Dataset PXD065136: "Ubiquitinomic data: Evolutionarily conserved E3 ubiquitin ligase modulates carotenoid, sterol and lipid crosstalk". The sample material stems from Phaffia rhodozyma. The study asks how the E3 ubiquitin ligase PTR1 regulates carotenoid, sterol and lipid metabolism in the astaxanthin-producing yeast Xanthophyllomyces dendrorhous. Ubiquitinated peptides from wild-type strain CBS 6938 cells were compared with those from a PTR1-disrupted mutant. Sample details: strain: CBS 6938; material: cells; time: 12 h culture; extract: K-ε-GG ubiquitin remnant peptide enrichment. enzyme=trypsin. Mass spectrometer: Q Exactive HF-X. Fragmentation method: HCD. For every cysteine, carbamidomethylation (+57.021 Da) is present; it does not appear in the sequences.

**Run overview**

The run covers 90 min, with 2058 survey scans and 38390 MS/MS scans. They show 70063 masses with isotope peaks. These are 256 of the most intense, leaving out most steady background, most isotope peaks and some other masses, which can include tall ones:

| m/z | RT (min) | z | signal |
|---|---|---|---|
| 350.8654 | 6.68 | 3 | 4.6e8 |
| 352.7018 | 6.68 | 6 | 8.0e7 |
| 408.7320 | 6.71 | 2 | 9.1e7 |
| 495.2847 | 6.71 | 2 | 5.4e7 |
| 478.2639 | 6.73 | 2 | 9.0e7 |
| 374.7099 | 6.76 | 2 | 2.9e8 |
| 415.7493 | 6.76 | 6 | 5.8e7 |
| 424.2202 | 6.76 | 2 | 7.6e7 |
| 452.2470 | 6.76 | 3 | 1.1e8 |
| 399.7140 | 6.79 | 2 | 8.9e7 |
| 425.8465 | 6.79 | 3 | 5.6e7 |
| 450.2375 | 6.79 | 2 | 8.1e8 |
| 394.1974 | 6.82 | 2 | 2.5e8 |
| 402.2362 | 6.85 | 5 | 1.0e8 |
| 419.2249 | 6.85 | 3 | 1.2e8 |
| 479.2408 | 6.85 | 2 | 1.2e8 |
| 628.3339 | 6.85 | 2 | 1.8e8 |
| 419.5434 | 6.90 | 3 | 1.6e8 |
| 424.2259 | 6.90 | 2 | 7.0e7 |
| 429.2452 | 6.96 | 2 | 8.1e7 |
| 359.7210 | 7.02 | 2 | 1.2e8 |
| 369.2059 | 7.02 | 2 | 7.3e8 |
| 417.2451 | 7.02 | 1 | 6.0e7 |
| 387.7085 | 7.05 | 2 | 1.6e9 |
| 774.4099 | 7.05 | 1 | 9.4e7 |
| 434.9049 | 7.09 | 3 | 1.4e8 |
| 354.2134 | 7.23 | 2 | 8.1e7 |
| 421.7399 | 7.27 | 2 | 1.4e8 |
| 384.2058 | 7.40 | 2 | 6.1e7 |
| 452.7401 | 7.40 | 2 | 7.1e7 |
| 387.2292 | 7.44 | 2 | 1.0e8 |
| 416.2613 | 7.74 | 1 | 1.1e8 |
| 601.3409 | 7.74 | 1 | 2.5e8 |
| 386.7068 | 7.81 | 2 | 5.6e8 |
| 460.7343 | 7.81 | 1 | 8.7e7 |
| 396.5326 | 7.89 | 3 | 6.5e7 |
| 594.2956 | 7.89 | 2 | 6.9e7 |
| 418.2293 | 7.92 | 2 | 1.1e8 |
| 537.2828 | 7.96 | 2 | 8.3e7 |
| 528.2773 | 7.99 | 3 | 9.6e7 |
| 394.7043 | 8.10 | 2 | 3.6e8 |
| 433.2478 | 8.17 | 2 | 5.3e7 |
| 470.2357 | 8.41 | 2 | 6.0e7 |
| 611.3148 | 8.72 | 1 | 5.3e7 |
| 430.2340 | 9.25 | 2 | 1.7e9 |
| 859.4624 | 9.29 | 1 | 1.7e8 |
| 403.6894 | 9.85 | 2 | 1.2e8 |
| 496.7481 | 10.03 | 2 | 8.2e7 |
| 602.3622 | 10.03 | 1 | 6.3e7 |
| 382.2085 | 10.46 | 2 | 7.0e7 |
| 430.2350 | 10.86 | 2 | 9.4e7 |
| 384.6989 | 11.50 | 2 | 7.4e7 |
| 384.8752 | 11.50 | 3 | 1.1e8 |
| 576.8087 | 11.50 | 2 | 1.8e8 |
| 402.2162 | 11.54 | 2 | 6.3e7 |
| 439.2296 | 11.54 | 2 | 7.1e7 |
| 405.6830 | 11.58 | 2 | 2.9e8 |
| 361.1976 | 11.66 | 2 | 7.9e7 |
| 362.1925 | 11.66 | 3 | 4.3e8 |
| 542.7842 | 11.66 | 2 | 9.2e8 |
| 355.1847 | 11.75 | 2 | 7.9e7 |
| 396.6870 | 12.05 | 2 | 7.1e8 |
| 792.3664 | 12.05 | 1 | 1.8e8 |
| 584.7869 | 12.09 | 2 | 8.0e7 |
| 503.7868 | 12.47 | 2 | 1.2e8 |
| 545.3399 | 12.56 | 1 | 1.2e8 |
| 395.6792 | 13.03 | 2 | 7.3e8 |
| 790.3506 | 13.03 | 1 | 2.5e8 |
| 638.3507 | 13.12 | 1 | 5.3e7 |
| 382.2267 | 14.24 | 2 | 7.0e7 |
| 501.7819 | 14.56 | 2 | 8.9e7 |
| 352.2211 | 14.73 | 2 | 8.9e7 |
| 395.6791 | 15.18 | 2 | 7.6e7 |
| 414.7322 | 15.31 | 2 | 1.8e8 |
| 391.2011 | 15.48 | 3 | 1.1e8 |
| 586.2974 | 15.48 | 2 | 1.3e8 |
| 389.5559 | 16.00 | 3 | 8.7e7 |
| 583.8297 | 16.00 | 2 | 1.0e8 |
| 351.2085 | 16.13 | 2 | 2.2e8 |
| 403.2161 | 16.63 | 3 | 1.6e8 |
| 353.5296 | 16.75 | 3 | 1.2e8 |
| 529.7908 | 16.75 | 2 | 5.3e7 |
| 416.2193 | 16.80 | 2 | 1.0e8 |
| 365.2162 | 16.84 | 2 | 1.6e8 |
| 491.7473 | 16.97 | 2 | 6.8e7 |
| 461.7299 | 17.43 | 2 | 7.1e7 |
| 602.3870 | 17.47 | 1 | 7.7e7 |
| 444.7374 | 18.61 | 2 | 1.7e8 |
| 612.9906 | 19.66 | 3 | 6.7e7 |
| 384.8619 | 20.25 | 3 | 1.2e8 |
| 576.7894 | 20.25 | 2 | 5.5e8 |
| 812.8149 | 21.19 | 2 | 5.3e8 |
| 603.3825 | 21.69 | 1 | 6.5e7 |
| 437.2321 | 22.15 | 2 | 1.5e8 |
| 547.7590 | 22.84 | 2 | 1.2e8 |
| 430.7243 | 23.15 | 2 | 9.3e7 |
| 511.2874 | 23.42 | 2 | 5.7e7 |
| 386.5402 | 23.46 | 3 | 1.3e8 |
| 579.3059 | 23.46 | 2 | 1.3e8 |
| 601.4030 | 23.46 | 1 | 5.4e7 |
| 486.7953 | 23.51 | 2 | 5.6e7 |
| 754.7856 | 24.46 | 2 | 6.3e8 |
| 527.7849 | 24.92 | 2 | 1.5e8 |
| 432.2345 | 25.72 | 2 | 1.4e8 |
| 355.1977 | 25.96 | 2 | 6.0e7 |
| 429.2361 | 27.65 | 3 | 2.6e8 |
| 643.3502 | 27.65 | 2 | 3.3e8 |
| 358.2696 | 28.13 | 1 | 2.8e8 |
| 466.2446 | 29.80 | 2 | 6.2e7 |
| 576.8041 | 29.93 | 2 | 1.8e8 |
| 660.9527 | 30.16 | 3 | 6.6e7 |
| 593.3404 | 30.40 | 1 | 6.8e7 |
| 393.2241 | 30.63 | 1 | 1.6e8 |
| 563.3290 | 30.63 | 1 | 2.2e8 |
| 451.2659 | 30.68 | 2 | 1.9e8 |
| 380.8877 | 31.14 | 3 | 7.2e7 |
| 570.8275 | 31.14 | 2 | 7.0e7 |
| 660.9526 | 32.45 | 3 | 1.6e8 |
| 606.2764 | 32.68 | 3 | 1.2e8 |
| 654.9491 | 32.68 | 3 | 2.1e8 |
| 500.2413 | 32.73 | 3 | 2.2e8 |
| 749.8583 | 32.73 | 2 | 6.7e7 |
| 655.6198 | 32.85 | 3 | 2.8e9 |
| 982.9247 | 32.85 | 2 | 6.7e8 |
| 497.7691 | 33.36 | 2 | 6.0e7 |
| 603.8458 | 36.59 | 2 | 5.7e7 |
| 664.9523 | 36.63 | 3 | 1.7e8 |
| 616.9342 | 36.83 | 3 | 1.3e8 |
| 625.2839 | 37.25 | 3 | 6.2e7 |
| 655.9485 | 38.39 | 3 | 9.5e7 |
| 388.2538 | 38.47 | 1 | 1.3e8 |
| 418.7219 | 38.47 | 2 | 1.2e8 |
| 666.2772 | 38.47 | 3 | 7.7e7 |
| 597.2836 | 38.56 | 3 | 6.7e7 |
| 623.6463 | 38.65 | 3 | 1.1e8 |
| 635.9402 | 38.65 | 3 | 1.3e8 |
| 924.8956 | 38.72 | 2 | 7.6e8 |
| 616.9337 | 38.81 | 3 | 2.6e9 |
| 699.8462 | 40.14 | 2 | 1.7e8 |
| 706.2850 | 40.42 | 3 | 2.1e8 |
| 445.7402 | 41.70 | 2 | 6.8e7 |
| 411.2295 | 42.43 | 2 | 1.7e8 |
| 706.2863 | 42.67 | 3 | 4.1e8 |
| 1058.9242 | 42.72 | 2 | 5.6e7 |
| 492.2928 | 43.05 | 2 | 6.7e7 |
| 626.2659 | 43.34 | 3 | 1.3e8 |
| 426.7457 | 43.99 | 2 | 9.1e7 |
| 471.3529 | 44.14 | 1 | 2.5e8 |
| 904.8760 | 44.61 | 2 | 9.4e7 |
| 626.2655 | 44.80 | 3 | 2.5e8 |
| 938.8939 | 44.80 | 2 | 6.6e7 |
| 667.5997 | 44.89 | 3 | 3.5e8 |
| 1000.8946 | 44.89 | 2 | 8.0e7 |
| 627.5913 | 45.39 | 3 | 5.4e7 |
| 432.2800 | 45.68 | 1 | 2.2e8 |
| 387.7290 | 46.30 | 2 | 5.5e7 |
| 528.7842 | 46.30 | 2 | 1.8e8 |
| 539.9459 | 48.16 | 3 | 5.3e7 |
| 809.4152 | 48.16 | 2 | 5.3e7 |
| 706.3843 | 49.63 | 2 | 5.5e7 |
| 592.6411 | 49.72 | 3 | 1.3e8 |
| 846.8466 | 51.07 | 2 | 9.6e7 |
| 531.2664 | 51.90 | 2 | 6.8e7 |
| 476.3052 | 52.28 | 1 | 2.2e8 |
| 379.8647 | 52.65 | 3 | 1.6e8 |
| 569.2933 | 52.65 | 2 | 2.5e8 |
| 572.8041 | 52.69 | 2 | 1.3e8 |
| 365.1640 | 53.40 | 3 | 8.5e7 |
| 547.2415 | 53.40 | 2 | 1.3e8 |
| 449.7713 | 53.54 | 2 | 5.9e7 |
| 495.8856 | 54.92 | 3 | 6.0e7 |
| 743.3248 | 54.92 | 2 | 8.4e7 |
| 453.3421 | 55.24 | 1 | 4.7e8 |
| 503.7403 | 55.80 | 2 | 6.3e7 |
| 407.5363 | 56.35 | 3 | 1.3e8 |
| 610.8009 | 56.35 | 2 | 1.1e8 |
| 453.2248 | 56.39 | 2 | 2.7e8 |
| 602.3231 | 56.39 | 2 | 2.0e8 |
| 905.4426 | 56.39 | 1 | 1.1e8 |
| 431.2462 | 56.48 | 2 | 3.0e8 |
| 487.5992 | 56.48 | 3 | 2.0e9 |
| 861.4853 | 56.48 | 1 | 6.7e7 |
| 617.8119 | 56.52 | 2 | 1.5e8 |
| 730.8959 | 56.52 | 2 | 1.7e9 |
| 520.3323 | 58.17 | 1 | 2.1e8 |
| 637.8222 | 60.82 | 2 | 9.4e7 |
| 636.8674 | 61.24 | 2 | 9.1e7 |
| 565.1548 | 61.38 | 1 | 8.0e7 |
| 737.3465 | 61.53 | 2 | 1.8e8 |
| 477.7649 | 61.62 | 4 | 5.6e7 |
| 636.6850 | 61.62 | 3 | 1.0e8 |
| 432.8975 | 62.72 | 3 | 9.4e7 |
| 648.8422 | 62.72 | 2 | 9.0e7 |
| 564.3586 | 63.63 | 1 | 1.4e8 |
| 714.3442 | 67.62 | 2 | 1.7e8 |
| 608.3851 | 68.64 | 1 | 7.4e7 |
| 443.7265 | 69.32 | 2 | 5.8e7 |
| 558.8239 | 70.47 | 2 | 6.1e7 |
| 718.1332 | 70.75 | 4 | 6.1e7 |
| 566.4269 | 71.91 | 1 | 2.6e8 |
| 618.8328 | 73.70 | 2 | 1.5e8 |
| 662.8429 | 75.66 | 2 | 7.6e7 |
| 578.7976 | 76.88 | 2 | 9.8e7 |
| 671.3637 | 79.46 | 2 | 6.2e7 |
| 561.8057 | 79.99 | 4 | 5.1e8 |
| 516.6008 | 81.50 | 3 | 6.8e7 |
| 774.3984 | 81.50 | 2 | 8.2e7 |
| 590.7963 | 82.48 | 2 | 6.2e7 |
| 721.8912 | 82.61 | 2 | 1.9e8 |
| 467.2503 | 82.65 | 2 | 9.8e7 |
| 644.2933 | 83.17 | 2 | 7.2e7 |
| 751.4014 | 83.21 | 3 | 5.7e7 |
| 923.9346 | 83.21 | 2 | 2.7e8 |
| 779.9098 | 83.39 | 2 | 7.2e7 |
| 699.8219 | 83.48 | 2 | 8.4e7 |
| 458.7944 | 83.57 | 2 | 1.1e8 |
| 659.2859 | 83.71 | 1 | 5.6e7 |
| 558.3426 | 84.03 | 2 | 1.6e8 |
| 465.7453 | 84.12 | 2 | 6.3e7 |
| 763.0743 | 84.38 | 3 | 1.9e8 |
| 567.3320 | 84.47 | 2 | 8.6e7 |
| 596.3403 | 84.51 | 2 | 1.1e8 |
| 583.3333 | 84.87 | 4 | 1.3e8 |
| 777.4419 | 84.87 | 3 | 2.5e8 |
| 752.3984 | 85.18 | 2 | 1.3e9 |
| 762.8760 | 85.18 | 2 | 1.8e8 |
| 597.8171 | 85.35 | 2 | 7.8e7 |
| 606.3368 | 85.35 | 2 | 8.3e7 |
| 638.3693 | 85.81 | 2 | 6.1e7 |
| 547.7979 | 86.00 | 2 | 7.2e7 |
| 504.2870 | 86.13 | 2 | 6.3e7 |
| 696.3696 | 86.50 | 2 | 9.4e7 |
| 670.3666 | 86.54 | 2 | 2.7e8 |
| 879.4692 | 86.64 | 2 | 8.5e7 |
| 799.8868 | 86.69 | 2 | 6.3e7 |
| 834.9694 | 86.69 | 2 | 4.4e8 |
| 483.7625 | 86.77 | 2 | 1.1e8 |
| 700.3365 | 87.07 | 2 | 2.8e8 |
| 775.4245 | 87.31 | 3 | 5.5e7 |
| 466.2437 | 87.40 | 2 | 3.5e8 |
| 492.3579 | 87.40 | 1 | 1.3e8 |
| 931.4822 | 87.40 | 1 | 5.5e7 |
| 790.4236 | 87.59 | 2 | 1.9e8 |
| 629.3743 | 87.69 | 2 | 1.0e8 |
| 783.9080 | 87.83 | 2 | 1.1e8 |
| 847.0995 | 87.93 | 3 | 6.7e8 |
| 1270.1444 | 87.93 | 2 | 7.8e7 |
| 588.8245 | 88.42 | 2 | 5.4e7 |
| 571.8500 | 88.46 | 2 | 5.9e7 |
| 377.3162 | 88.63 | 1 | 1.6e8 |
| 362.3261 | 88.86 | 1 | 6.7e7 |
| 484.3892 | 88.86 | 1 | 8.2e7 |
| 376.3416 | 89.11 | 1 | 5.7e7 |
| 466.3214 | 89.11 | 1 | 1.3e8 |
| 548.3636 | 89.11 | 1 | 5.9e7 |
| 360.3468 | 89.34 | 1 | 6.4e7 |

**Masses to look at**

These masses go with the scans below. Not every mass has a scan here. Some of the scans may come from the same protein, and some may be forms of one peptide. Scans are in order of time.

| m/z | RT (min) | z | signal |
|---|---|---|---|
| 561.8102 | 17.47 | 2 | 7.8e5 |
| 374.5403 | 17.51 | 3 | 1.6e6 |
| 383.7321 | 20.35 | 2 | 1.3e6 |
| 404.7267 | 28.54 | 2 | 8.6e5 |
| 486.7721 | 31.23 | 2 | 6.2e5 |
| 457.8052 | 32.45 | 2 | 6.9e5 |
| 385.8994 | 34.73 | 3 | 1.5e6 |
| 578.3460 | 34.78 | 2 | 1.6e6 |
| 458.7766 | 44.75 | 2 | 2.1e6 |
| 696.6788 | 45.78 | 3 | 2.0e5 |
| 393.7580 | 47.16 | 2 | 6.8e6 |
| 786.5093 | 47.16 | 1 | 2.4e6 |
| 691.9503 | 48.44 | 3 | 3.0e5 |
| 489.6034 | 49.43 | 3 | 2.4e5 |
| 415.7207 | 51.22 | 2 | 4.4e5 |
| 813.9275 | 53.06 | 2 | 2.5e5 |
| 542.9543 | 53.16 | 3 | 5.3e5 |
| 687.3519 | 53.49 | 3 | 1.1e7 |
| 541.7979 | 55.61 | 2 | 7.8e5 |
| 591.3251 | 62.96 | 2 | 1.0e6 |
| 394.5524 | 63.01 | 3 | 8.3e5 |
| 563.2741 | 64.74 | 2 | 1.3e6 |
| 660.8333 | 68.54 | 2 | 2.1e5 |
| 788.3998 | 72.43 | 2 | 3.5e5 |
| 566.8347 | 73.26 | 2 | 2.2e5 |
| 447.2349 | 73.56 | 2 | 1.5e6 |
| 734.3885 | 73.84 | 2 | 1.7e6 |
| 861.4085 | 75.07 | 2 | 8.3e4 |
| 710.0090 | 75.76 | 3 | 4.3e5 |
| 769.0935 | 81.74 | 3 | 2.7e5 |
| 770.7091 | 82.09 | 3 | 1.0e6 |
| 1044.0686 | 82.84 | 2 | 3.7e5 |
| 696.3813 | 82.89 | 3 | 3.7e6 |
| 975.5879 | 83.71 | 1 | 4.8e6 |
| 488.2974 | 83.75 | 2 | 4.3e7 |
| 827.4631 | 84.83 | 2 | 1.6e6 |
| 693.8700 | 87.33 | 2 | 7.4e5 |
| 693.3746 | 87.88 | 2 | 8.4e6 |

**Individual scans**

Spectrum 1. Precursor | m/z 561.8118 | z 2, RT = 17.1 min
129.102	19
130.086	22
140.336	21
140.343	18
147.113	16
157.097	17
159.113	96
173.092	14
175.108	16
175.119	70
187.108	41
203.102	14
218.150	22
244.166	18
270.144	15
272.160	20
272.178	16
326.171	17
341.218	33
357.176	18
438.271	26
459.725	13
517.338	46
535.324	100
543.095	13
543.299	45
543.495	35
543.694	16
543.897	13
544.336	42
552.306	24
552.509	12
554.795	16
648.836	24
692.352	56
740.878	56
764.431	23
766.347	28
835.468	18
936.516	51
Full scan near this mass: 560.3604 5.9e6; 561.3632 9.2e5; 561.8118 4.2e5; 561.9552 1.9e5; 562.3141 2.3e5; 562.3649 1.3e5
Possible identities:
#1 SVTATQPPPPK	0.99
Protein: U three protein 23 (A0A0F7SSY0, Phaffia rhodozyma)
Interpreted peaks:
535.324 y5+
159.113 a2+
936.516 y9+
187.108 b2+
341.218 y3+
438.271 y4+
764.431 y7+
130.086 y1-NH3+
272.160 internal-VTA
129.102 y1-H2O+
835.468 y8+
244.166 y2+
147.113 y1+
270.144 b3-H2O+

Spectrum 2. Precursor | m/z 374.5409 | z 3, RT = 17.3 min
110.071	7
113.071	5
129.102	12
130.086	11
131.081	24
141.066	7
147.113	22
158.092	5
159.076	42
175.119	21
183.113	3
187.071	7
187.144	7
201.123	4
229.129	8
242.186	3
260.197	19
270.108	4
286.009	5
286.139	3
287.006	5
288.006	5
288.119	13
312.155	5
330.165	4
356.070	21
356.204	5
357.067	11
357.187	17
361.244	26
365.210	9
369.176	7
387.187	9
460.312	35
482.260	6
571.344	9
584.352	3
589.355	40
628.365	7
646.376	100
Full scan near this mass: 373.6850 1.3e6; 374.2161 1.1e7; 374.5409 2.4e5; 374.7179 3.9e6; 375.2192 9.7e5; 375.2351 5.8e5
Possible identities:
#1 TLEGHAAPVAR	0.60
#2 other	0.40
Protein: U4/U6 small nuclear ribonucleoprotein Prp4 (Contains WD40 repeats) (A0A0F7SVI7, Phaffia rhodozyma), if the peptide is right
Interpreted peaks:
175.119 y1+
229.129 y2-NH3+
110.071 H immonium
187.144 a2+
158.092 y1-NH3+
584.352 y6+
Another precursor seems to contribute: TGEVTLK (2+), giving y1+ 147.113, b2+ 159.076, y2+ 260.197, b3+ 288.119, y3+ 361.244, b4+ 387.187, y4+ 460.312, y5+ 589.355, y6+ 646.376

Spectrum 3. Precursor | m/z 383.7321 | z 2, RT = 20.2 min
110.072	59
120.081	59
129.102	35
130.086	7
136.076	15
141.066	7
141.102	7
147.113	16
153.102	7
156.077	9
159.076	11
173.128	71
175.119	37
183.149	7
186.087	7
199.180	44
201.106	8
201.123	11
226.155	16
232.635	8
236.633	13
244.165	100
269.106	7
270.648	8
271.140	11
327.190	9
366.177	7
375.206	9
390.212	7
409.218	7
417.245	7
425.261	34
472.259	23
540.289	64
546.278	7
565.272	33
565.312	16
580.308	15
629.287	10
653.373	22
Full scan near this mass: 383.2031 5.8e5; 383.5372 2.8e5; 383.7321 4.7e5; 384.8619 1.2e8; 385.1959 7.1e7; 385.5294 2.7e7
Possible identities:
#1 LHAGGIAK	0.25
#2 other	0.75
Protein: TRP-like family (A0A0F7SES0, Phaffia rhodozyma), if the peptide is right
Interpreted peaks:
110.072 H immonium
129.102 y1-H2O+
653.373 y7+
147.113 y1+
201.123 y2-NH3+
327.190 y7++
130.086 y1-NH3+

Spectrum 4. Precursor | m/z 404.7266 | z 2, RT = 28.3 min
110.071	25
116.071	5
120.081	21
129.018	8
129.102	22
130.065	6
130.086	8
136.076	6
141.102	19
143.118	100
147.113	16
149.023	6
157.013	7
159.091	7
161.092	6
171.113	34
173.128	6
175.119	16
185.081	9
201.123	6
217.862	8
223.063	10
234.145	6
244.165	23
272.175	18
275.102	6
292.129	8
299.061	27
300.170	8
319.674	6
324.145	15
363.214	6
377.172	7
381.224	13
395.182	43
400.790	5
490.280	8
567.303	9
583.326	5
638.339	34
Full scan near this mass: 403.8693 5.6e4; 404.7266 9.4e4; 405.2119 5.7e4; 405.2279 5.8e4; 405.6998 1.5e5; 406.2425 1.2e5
Possible identities:
#1 GLAWHPK	0.99
Protein: U4/U6 small nuclear ribonucleoprotein Prp4 (Contains WD40 repeats) (A0A0F7SVI7, Phaffia rhodozyma)
Interpreted peaks:
143.118 a2+
395.182 internal-AWH
171.113 b2+
638.339 y5+
110.071 H immonium
244.165 y2+
129.102 y1-H2O+
147.113 y1+
324.145 internal-WH
381.224 y3+
567.303 y4+
130.086 y1-NH3+
159.091 W immonium
363.214 y3-H2O+
319.674 y5++

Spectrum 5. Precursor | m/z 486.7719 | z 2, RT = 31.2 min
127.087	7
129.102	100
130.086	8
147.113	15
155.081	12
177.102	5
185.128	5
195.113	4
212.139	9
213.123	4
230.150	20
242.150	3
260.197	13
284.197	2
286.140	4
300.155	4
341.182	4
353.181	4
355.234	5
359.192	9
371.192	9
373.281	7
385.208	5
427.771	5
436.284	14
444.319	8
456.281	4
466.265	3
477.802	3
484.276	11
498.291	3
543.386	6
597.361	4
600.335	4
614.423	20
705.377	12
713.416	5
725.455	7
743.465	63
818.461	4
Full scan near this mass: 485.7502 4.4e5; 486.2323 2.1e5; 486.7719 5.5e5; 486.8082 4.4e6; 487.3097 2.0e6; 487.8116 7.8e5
Possible identities:
#1 GPISQTELK	0.99
Protein: Alanine--tRNA ligase (ALA1, A0A0F7SI79, Phaffia rhodozyma)
Interpreted peaks:
129.102 y1-H2O+
147.113 y1+
260.197 y2+
155.081 b2+
705.377 y6+
130.086 y1-NH3+
127.087 a2+
818.461 y7+
600.335 y5-H2O+
Another precursor seems to contribute: TKEAVALLK (2+), giving b2+ 230.150, b3+ 359.192, y3+ 373.281, y4+ 444.319, y5+ 543.386, y6+ 614.423, b7+ 713.416, y7+ 743.465

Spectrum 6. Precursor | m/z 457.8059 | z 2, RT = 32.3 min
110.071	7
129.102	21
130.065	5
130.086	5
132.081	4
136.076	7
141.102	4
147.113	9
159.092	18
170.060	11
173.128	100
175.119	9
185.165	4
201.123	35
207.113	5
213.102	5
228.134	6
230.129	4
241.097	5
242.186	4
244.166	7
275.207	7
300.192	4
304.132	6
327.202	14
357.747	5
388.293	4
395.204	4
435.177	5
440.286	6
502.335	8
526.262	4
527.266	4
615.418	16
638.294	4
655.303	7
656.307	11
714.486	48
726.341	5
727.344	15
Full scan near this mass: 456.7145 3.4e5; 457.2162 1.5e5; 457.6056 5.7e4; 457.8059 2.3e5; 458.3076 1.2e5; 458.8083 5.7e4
Possible identities:
#1 TVVLNLKK	0.99
Protein: Alanine--tRNA ligase (ALA1, A0A0F7SI79, Phaffia rhodozyma)
Interpreted peaks:
173.128 a2+
714.486 y6+
201.123 b2+
129.102 y1-H2O+
615.418 y5+
327.202 internal-VLN
147.113 y1+
502.335 y4+
275.207 y2+
440.286 internal-VLNL
228.134 internal-LN
357.747 y6++
130.086 y1-NH3+
300.192 b3+
388.293 y3+
242.186 internal-LK

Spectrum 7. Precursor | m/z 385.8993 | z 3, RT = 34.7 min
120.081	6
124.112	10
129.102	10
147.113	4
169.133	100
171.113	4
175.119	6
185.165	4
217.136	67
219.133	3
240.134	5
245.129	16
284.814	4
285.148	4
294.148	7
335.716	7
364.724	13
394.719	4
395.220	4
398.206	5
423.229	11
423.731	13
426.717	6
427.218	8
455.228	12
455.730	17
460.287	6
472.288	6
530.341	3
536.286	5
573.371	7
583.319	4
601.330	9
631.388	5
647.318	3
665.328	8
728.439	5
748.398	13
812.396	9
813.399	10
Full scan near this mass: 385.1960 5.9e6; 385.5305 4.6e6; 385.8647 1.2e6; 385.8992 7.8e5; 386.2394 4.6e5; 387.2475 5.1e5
Possible identities:
#1 GSLVAPTK[GG]LR	0.90
Protein: Alanine--tRNA ligase (ALA1, A0A0F7SI79, Phaffia rhodozyma)
Interpreted peaks:
364.724 y5++
175.119 y1+
728.439 y5+
631.388 y4+
240.134 b3-H2O+
530.341 y3+

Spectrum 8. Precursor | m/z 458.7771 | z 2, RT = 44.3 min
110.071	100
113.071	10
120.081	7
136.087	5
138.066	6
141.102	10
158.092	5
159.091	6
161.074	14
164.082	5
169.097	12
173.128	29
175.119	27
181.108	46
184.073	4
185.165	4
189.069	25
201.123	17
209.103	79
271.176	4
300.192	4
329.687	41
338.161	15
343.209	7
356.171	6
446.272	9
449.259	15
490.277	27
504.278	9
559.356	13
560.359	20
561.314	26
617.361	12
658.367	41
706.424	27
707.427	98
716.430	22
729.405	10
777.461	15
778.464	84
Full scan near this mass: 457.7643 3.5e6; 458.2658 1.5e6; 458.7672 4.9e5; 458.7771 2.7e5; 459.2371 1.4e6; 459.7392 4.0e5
Possible identities:
#1 TVVILTDR	0.90
Protein: Mitochondrial import inner membrane translocase subunit TIM50 (A0A0F7SPV7, Phaffia rhodozyma)
Interpreted peaks:
173.128 a2+
175.119 y1+
716.430 y6+
201.123 b2+
617.361 y5+
504.278 y4+
158.092 y1-NH3+
300.192 b3+
Another precursor seems to contribute: HAFLASLR (2+), giving b2+ 209.103, b3+ 356.171, y4+ 446.272, y5+ 559.356, y6+ 706.424, y7+ 777.461

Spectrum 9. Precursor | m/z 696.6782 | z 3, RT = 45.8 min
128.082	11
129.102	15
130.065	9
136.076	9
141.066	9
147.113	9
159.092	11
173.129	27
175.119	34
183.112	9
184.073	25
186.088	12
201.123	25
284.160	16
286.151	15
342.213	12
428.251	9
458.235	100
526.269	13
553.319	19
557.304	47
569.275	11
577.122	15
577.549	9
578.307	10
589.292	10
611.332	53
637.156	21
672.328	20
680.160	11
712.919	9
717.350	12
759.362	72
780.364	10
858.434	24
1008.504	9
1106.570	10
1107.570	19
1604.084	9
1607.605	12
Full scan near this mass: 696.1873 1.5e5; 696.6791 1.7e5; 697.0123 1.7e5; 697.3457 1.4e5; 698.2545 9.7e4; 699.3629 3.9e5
Possible identities:
#1 ISTGGIDQSEK[GG]VSDVPADR	0.90
Protein: TRP-like family (A0A0F7SES0, Phaffia rhodozyma)
Interpreted peaks:
458.235 y4+
759.362 y7+
557.304 y5+
175.119 y1+
173.129 a2+
201.123 b2+
858.434 y8+
672.328 y6+
284.160 b3-H2O+
342.213 internal-K[GG]V
780.364 y13++
183.112 b2-H2O+

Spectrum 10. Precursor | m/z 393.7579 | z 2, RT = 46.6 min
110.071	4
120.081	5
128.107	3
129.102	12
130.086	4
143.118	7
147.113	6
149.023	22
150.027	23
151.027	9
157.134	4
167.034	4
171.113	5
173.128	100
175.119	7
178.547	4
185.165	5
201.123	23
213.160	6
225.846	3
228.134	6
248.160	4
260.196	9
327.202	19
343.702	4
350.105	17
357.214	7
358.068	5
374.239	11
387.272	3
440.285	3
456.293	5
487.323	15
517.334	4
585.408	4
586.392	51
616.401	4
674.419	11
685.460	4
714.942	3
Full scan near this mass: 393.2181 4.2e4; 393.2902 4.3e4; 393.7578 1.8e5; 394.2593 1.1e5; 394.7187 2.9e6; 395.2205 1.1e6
Against scan 6, the neutral mass is about 128.10 Da lighter. The peaks in common include that scan's b2+ and y1+. Shifted by that mass: that scan's y3+ to 260.196 (y2+ here), y4+ to 374.239 (y3+ here), y5+ to 487.323 (y4+ here), y6+ to 586.392 (y5+ here).
Possible identities:
#1 TVVLNLK	0.99
Protein: Alanine--tRNA ligase (ALA1, A0A0F7SI79, Phaffia rhodozyma)
Interpreted peaks:
173.128 a2+
586.392 y5+
201.123 b2+
327.202 internal-VLN
487.323 y4+
129.102 y1-H2O+
374.239 y3+
260.196 y2+
357.214 y3-NH3+
147.113 y1+
228.134 internal-LN
213.160 internal-VL
185.165 internal-VL-CO
130.086 y1-NH3+
685.460 y6+
440.285 internal-VLNL

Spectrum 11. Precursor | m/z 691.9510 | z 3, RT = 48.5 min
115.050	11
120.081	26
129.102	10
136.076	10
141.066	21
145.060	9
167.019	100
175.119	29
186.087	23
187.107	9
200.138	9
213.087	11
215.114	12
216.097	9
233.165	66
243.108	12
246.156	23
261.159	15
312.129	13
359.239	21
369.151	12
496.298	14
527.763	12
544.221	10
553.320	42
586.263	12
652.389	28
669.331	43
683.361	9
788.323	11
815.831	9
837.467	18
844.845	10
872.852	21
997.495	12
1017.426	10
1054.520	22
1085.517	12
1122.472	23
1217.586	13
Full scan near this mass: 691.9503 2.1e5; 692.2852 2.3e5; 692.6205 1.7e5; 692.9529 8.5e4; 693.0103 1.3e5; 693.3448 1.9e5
Possible identities: unidentified

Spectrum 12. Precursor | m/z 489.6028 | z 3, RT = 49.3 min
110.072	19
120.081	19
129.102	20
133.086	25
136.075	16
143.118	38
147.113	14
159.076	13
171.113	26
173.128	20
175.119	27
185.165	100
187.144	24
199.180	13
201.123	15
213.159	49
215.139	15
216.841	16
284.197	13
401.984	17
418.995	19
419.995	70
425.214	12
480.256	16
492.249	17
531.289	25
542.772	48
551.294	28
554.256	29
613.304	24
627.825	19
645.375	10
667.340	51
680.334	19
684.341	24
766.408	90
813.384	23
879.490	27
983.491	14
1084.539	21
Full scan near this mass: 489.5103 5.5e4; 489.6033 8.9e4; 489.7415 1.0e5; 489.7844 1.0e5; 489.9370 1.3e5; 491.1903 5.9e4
Possible identities:
#1 LVAVTGLEAHETAR	0.99
Protein: Alanine--tRNA ligase (ALA1, A0A0F7SI79, Phaffia rhodozyma)
Interpreted peaks:
185.165 a2+
213.159 b2+
542.772 y10++
175.119 y1+
613.304 y5+
684.341 y6+
813.384 y7+
1084.539 y10+
627.825 y12++
110.072 H immonium
492.249 y9++
983.491 y9+
284.197 b3+

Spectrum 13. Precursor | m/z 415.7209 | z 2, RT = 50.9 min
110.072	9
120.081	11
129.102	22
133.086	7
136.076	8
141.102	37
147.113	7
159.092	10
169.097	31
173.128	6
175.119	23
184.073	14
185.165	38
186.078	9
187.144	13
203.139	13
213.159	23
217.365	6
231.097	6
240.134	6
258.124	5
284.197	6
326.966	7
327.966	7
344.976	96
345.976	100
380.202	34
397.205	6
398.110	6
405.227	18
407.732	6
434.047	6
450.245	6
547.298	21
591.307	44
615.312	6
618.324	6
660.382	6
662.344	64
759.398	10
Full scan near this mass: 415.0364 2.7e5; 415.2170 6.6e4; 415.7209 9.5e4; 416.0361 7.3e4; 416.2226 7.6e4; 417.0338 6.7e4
Possible identities:
#1 APAWVMR	0.99
Protein: Uroporphyrinogen decarboxylase (A0A0F7ST90, Phaffia rhodozyma)
Interpreted peaks:
662.344 y5+
591.307 y4+
141.102 a2+
380.202 y6++
169.097 b2+
175.119 y1+
405.227 y3+
159.092 W immonium
759.398 y6+
240.134 b3+

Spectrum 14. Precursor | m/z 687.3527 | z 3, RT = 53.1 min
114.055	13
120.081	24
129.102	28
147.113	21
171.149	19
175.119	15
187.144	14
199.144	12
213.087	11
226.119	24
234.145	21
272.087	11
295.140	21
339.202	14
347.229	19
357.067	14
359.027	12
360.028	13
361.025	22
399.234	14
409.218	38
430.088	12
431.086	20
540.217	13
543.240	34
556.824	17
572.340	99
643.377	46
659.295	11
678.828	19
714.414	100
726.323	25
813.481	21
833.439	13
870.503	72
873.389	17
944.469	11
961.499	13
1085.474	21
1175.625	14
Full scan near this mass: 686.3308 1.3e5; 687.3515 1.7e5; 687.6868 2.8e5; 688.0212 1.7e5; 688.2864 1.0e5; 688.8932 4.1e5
Possible identities: unassigned

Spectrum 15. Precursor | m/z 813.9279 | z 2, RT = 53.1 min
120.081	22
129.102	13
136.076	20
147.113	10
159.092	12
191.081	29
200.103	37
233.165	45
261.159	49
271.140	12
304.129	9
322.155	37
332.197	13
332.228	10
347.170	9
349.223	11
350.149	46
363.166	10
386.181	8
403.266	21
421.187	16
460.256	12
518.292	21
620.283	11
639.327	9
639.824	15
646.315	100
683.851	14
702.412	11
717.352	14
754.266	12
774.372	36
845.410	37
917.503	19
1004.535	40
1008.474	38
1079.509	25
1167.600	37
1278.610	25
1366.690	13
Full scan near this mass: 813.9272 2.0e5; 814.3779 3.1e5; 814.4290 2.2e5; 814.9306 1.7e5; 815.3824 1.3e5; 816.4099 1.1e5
Possible identities:
#1 LFAQYSSQAIDAGKK	0.99
Protein: Alanine--tRNA ligase (ALA1, A0A0F7SI79, Phaffia rhodozyma)
Interpreted peaks:
261.159 b2+
233.165 a2+
1004.535 y10+
200.103 internal-AQ
1167.600 y11+
1278.610 b12-NH3+
120.081 F immonium
518.292 y5+
403.266 y4+
136.076 Y immonium
917.503 y9+
639.824 y12-NH3++
683.851 y13++
129.102 y1-H2O+
332.197 b3+
1366.690 y13+
460.256 b4+
702.412 y7+
147.113 y1+
363.166 internal-AQY
332.228 y3+
639.327 y12-H2O++
347.170 internal-FAQ
Another precursor seems to contribute: YWAQAYAGAPGGNSSK (2+), giving b2+ 350.149, b3+ 421.187, b5+ 620.283, y7+ 646.315, y8+ 717.352, y9+ 774.372, y10+ 845.410, y11+ 1008.474, y12+ 1079.509

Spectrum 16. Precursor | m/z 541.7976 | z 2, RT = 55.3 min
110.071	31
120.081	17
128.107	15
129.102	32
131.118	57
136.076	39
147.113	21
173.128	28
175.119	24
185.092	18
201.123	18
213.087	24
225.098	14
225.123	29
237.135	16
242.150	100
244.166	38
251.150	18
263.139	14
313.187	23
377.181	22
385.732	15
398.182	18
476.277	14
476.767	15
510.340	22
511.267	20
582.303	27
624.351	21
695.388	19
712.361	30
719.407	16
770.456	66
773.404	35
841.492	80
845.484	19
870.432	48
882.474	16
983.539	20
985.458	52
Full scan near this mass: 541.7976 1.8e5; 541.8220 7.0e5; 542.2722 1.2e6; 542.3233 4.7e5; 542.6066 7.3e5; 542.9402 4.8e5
Possible identities:
#1 VTYVNYVPK	0.99
Protein: Alanine--tRNA ligase (ALA1, A0A0F7SI79, Phaffia rhodozyma)
Interpreted peaks:
136.076 Y immonium
244.166 y2+
129.102 y1-H2O+
173.128 a2+
147.113 y1+
201.123 b2+
719.407 y6+
882.474 y7+

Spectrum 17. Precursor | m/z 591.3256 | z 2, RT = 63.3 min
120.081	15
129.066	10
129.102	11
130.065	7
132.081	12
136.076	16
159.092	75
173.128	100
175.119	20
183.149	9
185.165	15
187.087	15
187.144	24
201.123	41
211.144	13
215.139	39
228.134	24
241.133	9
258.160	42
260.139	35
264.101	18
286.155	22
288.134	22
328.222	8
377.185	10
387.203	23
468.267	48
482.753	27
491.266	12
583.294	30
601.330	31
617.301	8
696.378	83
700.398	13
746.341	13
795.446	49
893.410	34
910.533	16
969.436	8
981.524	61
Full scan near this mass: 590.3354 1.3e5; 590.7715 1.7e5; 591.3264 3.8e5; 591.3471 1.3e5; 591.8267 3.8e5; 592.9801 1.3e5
Possible identities:
#1 TVWVLDGHVR	0.99
Protein: U4/U6 small nuclear ribonucleoprotein Prp4 (Contains WD40 repeats) (A0A0F7SVI7, Phaffia rhodozyma)
Interpreted peaks:
173.128 a2+
696.378 y6+
159.092 W immonium
981.524 y8+
795.446 y7+
468.267 y4+
258.160 internal-VW-CO
201.123 b2+
583.294 y5+
482.753 y8-NH3++
387.203 b3+
286.155 internal-VW
175.119 y1+
491.266 y8++

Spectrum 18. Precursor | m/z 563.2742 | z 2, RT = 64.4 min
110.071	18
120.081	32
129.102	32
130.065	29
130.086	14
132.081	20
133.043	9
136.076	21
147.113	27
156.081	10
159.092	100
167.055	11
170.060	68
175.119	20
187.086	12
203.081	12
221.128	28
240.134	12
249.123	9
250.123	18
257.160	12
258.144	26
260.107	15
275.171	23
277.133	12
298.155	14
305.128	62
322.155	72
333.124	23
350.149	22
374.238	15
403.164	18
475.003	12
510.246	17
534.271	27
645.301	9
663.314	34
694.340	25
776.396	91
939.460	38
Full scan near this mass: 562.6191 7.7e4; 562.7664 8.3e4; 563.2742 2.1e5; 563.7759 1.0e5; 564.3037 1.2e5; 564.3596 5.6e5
Possible identities:
#1 WYLECVQK	0.99
Protein: Uroporphyrinogen decarboxylase (A0A0F7ST90, Phaffia rhodozyma)
Interpreted peaks:
159.092 W immonium
776.396 y6+
322.155 a2+
939.460 y7+
663.314 y5+
129.102 y1-H2O+
147.113 y1+
534.271 y4+
258.144 y2-NH3+
275.171 y2+
350.149 b2+
136.076 Y immonium
403.164 internal-LEC
374.238 y3+
260.107 internal-CV
130.086 y1-NH3+
257.160 y2-H2O+
133.043 C(cam) immonium
645.301 y5-H2O+

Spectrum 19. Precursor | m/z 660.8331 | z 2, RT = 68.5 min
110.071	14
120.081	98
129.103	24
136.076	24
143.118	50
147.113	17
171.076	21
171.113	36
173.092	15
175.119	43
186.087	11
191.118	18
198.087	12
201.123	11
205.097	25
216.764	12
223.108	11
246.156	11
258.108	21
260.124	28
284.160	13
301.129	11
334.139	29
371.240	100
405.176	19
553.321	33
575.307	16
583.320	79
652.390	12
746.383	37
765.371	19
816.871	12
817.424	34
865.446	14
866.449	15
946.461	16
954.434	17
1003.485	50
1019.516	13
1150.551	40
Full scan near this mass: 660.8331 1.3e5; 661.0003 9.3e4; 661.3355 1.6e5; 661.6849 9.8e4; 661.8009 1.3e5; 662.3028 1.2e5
Possible identities:
#1 AVFGEAYPDPVR	0.99
Protein: Alanine--tRNA ligase (ALA1, A0A0F7SI79, Phaffia rhodozyma)
Interpreted peaks:
371.240 y3+
120.081 F immonium
583.320 y5+
143.118 a2+
1003.485 y9+
175.119 y1+
1150.551 y10+
746.383 y6+
171.113 b2+
817.424 y7+
334.139 internal-FGE
205.097 internal-FG
136.076 Y immonium
258.108 internal-GEA
405.176 internal-FGEA
946.461 y8+

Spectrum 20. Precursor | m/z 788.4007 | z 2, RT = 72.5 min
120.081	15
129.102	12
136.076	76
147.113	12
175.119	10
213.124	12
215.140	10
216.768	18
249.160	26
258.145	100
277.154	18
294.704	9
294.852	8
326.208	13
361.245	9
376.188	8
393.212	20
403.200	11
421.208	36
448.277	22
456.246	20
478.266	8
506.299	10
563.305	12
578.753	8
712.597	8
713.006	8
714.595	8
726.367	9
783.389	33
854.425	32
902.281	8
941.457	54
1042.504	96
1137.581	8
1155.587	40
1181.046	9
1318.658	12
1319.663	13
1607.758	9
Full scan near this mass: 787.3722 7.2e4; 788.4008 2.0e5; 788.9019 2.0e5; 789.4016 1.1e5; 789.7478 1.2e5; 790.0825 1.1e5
Possible identities:
#1 SGLYLTSAGYDSTIK	0.99
Protein: U4/U6 small nuclear ribonucleoprotein Prp4 (Contains WD40 repeats) (A0A0F7SVI7, Phaffia rhodozyma)
Interpreted peaks:
258.145 b3+
1042.504 y10+
136.076 Y immonium
941.457 y9+
1155.587 y11+
421.208 b4+
783.389 y7+
854.425 y8+
249.160 internal-LY-CO
448.277 y4+
393.212 a4+
277.154 internal-LY
1319.663 y12+ isotope
129.102 y1-H2O+
1318.658 y12+
147.113 y1+
563.305 y5+
403.200 b4-H2O+
215.140 internal-LT
726.367 y6+
361.245 y3+
1137.581 y11-H2O+

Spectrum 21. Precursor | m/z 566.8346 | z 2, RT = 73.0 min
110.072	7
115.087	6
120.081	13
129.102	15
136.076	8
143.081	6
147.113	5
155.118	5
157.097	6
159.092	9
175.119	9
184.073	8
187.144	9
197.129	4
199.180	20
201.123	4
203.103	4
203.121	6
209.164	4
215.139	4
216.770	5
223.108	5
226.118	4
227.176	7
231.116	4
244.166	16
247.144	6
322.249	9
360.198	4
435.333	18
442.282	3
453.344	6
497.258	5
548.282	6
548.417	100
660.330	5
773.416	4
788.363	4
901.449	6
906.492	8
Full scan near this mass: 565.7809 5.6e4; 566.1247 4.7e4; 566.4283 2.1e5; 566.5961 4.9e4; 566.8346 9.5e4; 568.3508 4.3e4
Possible identities:
#1 LLTEVYGIPK	0.90
Protein: Alanine--tRNA ligase (ALA1, A0A0F7SI79, Phaffia rhodozyma)
Interpreted peaks:
199.180 a2+
244.166 y2+
129.102 y1-H2O+
136.076 Y immonium
906.492 y8+
227.176 b2+
147.113 y1+
209.164 b2-H2O+

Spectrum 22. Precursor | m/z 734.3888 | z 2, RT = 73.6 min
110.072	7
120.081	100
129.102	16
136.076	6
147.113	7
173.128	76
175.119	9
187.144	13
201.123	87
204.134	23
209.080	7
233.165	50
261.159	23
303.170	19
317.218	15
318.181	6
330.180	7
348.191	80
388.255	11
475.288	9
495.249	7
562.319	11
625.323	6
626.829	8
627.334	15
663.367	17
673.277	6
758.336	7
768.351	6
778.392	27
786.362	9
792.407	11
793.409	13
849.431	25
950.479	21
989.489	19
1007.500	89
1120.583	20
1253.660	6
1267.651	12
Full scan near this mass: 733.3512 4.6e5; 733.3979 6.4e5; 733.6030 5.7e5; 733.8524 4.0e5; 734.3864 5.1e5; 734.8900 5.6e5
Possible identities:
#1 SIFLGTADTSSALGK	0.99
Protein: Alanine--tRNA ligase (ALA1, A0A0F7SI79, Phaffia rhodozyma)
Interpreted peaks:
120.081 F immonium
1007.500 y11+
201.123 b2+
348.191 b3+
173.128 a2+
233.165 internal-IF-CO
778.392 y8+
849.431 y9+
261.159 internal-IF
204.134 y2+
950.479 y10+
1120.583 y12+
989.489 y11-H2O+
663.367 y7+
129.102 y1-H2O+
317.218 y3+
1267.651 y13+
562.319 y6+
388.255 y4+
475.288 y5+
495.249 y11-H2O++
147.113 y1+
330.180 b3-H2O+
625.323 y13-H2O++
318.181 internal-FLG

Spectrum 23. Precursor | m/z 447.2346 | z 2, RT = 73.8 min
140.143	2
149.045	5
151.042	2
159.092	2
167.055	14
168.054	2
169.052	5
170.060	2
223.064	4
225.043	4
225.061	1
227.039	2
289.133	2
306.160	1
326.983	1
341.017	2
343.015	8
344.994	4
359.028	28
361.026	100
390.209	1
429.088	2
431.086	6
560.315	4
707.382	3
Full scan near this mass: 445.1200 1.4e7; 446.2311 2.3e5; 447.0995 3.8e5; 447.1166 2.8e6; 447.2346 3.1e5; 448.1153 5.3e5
Possible identities:
#1 WFGLGASR	0.90
Protein: Mitochondrial import inner membrane translocase subunit TIM50 (A0A0F7SPV7, Phaffia rhodozyma)
Interpreted peaks:
560.315 y6+
707.382 y7+
159.092 W immonium
306.160 a2+
390.209 y4+

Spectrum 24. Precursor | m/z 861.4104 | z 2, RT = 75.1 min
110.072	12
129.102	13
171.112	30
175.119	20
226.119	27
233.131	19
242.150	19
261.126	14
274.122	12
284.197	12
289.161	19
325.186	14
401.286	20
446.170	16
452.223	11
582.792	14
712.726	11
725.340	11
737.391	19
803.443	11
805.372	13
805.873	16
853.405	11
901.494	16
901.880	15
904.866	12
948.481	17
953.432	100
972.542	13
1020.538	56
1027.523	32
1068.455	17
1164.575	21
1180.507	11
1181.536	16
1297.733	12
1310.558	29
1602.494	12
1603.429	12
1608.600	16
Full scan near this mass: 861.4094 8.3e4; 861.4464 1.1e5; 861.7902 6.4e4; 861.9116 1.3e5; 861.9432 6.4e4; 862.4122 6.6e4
Possible identities:
#1 VALQGNADPMCLYGGR	0.99
Protein: Uroporphyrinogen decarboxylase (A0A0F7ST90, Phaffia rhodozyma)
Interpreted peaks:
953.432 y8+
171.112 b2+
1310.558 y12+
175.119 y1+
289.161 y3+
1068.455 y9+
284.197 b3+
452.223 y4+
725.340 y6+

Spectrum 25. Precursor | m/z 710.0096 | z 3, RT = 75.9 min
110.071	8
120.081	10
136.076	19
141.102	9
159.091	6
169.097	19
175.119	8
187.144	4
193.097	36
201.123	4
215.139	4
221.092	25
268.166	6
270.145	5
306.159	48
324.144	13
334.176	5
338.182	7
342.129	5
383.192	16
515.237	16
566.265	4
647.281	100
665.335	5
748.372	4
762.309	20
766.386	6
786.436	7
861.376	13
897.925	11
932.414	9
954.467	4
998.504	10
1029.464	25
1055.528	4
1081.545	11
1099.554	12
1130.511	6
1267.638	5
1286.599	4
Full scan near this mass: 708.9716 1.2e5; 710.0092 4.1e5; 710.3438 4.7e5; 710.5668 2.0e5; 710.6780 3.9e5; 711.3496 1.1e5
Possible identities:
#1 GYISNLGHGVTPAVDPEDMR	0.99
Protein: Uroporphyrinogen decarboxylase (A0A0F7ST90, Phaffia rhodozyma)
Interpreted peaks:
647.281 y5+
306.159 y2+
193.097 a2+
1029.464 y9+
221.092 b2+
762.309 y6+
136.076 Y immonium
169.097 internal-PA
383.192 internal-PAVD
515.237 y9++
861.376 y7+
324.144 y5++
1099.554 b11+
1081.545 b11-H2O+
897.925 y17++
998.504 b10+
932.414 y8+
141.102 internal-PA-CO
110.071 H immonium
175.119 y1+
1130.511 y10+
268.166 internal-PAV
334.176 b3+
342.129 internal-DPE
1267.638 b13+
270.145 internal-TPA
954.467 y18++
1286.599 y12+
201.123 internal-IS

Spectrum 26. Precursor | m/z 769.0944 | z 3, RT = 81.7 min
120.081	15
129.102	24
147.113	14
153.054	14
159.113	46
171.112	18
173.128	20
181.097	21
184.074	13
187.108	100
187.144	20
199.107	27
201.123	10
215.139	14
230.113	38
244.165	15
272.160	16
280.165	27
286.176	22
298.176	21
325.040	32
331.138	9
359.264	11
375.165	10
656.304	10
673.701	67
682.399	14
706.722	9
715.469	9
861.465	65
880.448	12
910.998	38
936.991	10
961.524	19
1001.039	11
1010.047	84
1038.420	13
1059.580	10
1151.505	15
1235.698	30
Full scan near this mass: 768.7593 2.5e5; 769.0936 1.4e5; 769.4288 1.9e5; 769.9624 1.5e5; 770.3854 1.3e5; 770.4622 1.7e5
Possible identities:
#1 SVVPTVWGDKPGPGPDKLDVLK with an M+1 precursor	0.90
Protein: Mitochondrial import inner membrane translocase subunit TIM50 (A0A0F7SPV7, Phaffia rhodozyma)
Interpreted peaks:
187.108 b2+
1010.047 y19++
673.701 y19+++
861.465 y16++
159.113 a2+
910.998 y17++
1235.698 y12+
280.165 internal-VPT-H2O
199.107 internal-PT
129.102 y1-H2O+
286.176 b3+
181.097 internal-PT-H2O
298.176 internal-VPT
173.128 internal-TV-CO
961.524 y18++
171.112 internal-PT-CO
682.399 y13++
147.113 y1+
359.264 y3+
1001.039 y19-H2O++
1059.580 y20++
656.304 internal-PTVWGD
201.123 internal-TV
706.722 y20+++
715.469 y6+

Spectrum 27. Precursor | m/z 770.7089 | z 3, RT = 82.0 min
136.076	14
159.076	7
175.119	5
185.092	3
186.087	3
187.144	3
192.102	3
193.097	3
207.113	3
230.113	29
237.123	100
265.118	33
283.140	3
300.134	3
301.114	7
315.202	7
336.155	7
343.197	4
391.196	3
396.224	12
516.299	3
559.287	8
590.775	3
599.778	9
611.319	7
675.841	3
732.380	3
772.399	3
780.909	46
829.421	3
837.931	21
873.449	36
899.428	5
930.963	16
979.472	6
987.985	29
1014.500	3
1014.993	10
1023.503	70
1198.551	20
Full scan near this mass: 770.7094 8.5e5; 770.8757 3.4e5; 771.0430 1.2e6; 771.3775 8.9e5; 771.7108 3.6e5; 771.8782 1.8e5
Possible identities:
#1 TYANDANPLETFQLSEANRR	0.99
Protein: Mitochondrial import inner membrane translocase subunit TIM50 (A0A0F7SPV7, Phaffia rhodozyma)
Interpreted peaks:
237.123 a2+
1023.503 y18++
780.909 y13++
873.449 y15++
265.118 b2+
987.985 y17++
837.931 y14++
930.963 y16++
136.076 Y immonium
396.224 internal-ANPL
1014.993 y18-NH3++
301.114 internal-AND
611.319 y10++
336.155 b3+
979.472 y17-NH3++
175.119 y1+
829.421 y14-NH3++
283.140 internal-ANP
732.380 y6+
186.087 internal-AN
772.399 y13-NH3++
516.299 y4+
675.841 y11++
1014.500 y18-H2O++

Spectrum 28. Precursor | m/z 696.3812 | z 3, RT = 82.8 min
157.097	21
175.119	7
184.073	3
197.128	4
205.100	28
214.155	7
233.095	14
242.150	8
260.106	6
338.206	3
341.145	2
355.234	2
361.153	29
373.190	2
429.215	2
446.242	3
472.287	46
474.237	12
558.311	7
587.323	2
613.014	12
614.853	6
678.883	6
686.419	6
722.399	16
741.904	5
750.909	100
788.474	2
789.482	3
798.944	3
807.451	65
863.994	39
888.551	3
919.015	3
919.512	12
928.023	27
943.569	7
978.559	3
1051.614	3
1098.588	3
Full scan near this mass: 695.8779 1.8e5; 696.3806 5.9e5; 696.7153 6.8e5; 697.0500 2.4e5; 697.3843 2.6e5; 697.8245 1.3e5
Possible identities:
#1 TMQLLGSQIGDTRPISLTR	0.99
Protein: U4/U6 small nuclear ribonucleoprotein Prp4 (Contains WD40 repeats) (A0A0F7SVI7, Phaffia rhodozyma)
Interpreted peaks:
750.909 y14++
807.451 y15++
472.287 y8++
863.994 y16++
361.153 b3+
205.100 a2+
928.023 y17++
722.399 y13++
233.095 b2+
474.237 b4+
919.512 y17-NH3++
242.150 internal-QL
943.569 y8+
558.311 y10++
214.155 internal-QL-CO
175.119 y1+
614.853 y11++
678.883 y12++
686.419 y6+
260.106 internal-MQ
741.904 y14-H2O++
1098.588 y10-NH3+
919.015 y17-H2O++
446.242 a4+
798.944 y15-NH3++
355.234 internal-QLL
373.190 internal-MQL
587.323 b5+

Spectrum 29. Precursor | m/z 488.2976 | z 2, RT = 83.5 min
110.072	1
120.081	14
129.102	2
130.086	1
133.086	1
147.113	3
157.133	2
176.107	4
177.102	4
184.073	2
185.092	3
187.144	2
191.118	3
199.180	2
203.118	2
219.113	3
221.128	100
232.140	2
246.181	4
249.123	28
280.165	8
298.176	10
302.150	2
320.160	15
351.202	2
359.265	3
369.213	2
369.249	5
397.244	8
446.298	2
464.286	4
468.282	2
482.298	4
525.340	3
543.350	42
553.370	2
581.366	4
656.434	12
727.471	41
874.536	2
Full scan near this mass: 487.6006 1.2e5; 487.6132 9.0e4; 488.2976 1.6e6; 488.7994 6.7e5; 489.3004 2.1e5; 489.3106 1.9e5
Possible identities:
#1 TFALPSLVK	0.99
Protein: Uroporphyrinogen decarboxylase (A0A0F7ST90, Phaffia rhodozyma)
Interpreted peaks:
221.128 a2+
543.350 y5+
727.471 y7+
249.123 b2+
320.160 b3+
120.081 F immonium
656.434 y6+
298.176 internal-LPS
397.244 internal-PSLV
280.165 internal-LPS-H2O
246.181 y2+
219.113 internal-FA
147.113 y1+
359.265 y3+
185.092 internal-PS
191.118 internal-FA-CO
525.340 y5-H2O+
129.102 y1-H2O+
874.536 y8+
369.213 internal-ALPS
446.298 y4+
302.150 b3-H2O+
130.086 y1-NH3+

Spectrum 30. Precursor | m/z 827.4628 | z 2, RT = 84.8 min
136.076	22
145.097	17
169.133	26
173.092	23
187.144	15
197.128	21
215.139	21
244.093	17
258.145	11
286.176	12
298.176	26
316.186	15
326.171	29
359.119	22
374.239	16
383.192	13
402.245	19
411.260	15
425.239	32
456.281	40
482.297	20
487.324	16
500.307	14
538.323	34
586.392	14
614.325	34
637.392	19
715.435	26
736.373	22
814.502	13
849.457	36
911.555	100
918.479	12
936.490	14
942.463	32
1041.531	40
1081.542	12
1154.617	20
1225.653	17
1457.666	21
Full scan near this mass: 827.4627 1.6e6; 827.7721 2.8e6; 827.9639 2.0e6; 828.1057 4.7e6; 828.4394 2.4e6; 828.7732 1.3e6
Possible identities:
#1 TLTIAIVDGGVPDAVGR	0.99
Protein: Alanine--tRNA ligase (ALA1, A0A0F7SI79, Phaffia rhodozyma)
Interpreted peaks:
1041.531 y11+
614.325 y6+
942.463 y10+
298.176 b3-H2O+
215.139 b2+
197.128 b2-H2O+
482.297 b5-H2O+
1154.617 y12+
402.245 y4+
1225.653 y13+
187.144 a2+
411.260 b4-H2O+
316.186 b3+
500.307 b5+
383.192 internal-VPDA
286.176 internal-TIA
Another precursor seems to contribute: TAAQNHLLSYNEDIPVEVLVQK (3+), giving b2+ 173.092, y3+ 374.239, y4+ 487.324, y5+ 586.392, y6+ 715.435, b7+ 736.373, y7+ 814.502, b8+ 849.457, y8+ 911.555, b9+ 936.490, b13+ 1457.666

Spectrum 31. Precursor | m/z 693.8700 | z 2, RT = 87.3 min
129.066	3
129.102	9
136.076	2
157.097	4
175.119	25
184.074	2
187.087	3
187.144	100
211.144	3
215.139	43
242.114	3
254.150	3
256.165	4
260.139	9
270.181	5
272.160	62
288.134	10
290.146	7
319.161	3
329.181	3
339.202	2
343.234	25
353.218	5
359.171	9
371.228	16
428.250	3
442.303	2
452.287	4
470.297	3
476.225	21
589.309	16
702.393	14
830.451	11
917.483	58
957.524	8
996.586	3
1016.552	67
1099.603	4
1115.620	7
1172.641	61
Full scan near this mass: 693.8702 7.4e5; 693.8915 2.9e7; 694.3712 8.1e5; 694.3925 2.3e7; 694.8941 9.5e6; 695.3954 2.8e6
Possible identities: unassigned

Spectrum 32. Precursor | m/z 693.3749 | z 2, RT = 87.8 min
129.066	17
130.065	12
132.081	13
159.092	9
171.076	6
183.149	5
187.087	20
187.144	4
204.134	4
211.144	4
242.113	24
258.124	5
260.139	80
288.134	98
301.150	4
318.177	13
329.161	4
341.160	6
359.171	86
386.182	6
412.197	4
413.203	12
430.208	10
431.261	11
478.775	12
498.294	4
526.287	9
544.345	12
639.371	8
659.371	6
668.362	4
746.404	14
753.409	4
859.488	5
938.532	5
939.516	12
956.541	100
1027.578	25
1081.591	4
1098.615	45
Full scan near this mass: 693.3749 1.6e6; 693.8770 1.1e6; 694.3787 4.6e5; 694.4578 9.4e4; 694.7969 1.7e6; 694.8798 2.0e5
Possible identities:
#1 TWAAPLSDLLNGK	0.99
Protein: Alanine--tRNA ligase (ALA1, A0A0F7SI79, Phaffia rhodozyma)
Interpreted peaks:
956.541 y9+
288.134 b2+
359.171 b3+
260.139 a2+
1098.615 y11+
1027.578 y10+
746.404 y7+
318.177 y3+
478.775 y9++
544.345 y5+
939.516 y9-NH3+
413.203 internal-PLSD
431.261 y4+
430.208 b4+
526.287 internal-PLSDL
159.092 W immonium
639.371 internal-PLSDLL
659.371 y6+
341.160 b3-H2O+
258.124 internal-WA
183.149 internal-PL-CO
859.488 y8+
938.532 y9-H2O+
204.134 y2+
211.144 internal-PL
329.161 internal-WAA
301.150 y3-NH3+
1081.591 y11-NH3+
412.197 b4-H2O+

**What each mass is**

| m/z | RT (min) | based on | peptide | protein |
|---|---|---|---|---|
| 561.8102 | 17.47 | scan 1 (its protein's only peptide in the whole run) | SVTATQPPPPK | U three protein 23 (A0A0F7SSY0) (rests on one peptide) |
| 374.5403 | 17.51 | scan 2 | TLEGHAAPVAR (uncertain) | U4/U6 small nuclear ribonucleoprotein Prp4 (Contains WD40 repeats) (A0A0F7SVI7), if the peptide is right |
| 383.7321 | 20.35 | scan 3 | LHAGGIAK (only a guess) | TRP-like family (A0A0F7SES0), if the peptide is right |
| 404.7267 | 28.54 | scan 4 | GLAWHPK | U4/U6 small nuclear ribonucleoprotein Prp4 (Contains WD40 repeats) (A0A0F7SVI7) |
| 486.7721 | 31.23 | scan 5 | GPISQTELK | ALA1 |
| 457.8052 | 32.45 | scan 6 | TVVLNLKK | ALA1 |
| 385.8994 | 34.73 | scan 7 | GSLVAPTK[GG]LR | ALA1 |
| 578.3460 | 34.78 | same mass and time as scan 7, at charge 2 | GSLVAPTK[GG]LR | ALA1 |
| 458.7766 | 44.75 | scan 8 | TVVILTDR | Mitochondrial import inner membrane translocase subunit TIM50 (A0A0F7SPV7) |
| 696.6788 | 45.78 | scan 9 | ISTGGIDQSEK[GG]VSDVPADR | TRP-like family (A0A0F7SES0) |
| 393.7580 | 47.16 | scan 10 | TVVLNLK | ALA1 |
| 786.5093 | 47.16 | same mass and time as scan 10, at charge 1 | TVVLNLK | ALA1 |
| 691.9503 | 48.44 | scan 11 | unknown | - |
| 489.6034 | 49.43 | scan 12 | LVAVTGLEAHETAR | ALA1 |
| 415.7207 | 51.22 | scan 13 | APAWVMR | Uroporphyrinogen decarboxylase (A0A0F7ST90) |
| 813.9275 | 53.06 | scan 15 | LFAQYSSQAIDAGKK | ALA1 |
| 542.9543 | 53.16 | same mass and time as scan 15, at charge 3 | LFAQYSSQAIDAGKK | ALA1 |
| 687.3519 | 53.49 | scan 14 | unknown | - |
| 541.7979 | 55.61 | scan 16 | VTYVNYVPK | ALA1 |
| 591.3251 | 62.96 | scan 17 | TVWVLDGHVR | U4/U6 small nuclear ribonucleoprotein Prp4 (Contains WD40 repeats) (A0A0F7SVI7) |
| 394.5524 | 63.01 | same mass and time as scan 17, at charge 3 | TVWVLDGHVR | U4/U6 small nuclear ribonucleoprotein Prp4 (Contains WD40 repeats) (A0A0F7SVI7) |
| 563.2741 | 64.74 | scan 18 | WYLECVQK | Uroporphyrinogen decarboxylase (A0A0F7ST90) |
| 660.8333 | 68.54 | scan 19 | AVFGEAYPDPVR | ALA1 |
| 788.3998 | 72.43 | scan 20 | SGLYLTSAGYDSTIK | U4/U6 small nuclear ribonucleoprotein Prp4 (Contains WD40 repeats) (A0A0F7SVI7) |
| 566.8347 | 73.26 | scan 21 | LLTEVYGIPK | ALA1 |
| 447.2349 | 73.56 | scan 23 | WFGLGASR | Mitochondrial import inner membrane translocase subunit TIM50 (A0A0F7SPV7) |
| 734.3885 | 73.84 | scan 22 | SIFLGTADTSSALGK | ALA1 |
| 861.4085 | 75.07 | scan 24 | VALQGNADPMCLYGGR | Uroporphyrinogen decarboxylase (A0A0F7ST90) |
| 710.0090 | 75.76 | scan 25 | GYISNLGHGVTPAVDPEDMR | Uroporphyrinogen decarboxylase (A0A0F7ST90) |
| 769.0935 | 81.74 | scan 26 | SVVPTVWGDKPGPGPDKLDVLK with an M+1 precursor | Mitochondrial import inner membrane translocase subunit TIM50 (A0A0F7SPV7) |
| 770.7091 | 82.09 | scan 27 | TYANDANPLETFQLSEANRR | Mitochondrial import inner membrane translocase subunit TIM50 (A0A0F7SPV7) |
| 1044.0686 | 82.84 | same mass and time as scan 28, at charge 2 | TMQLLGSQIGDTRPISLTR | U4/U6 small nuclear ribonucleoprotein Prp4 (Contains WD40 repeats) (A0A0F7SVI7) |
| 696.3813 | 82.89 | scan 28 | TMQLLGSQIGDTRPISLTR | U4/U6 small nuclear ribonucleoprotein Prp4 (Contains WD40 repeats) (A0A0F7SVI7) |
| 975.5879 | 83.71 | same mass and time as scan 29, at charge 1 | TFALPSLVK | Uroporphyrinogen decarboxylase (A0A0F7ST90) |
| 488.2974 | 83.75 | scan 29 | TFALPSLVK | Uroporphyrinogen decarboxylase (A0A0F7ST90) |
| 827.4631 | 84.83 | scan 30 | TLTIAIVDGGVPDAVGR | ALA1 |
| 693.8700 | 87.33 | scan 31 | unknown | - |
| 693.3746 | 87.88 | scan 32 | TWAAPLSDLLNGK | ALA1 |

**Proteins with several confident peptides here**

- Scans 4, 17, 20 and 28: 4 peptides of U4/U6 small nuclear ribonucleoprotein Prp4 (Contains WD40 repeats) (A0A0F7SVI7, Phaffia rhodozyma). These scans cover residues 178-196, 236-242, 357-366 and 483-497 of its 547 residues. Scan 2 may belong here too.
- Scans 5, 6, 7, 10, 12, 15, 16, 19, 21, 22, 30 and 32: 12 peptides of Alanine--tRNA ligase (ALA1, A0A0F7SI79, Phaffia rhodozyma). These scans cover residues 64-78, 134-143, 317-333, 406-420, 632-641, 648-656, 690-701, 758-771, 871-878, 896-904 and 913-925 of its 961 residues.
- Scans 8, 23, 26 and 27: 4 peptides of Mitochondrial import inner membrane translocase subunit TIM50 (A0A0F7SPV7, Phaffia rhodozyma). These scans cover residues 321-328, 377-396, 433-440 and 448-469 of its 506 residues.
- Scans 13, 18, 24, 25 and 29: 5 peptides of Uroporphyrinogen decarboxylase (A0A0F7ST90, Phaffia rhodozyma). These scans cover residues 30-36, 230-238, 299-314 and 337-364 of its 369 residues.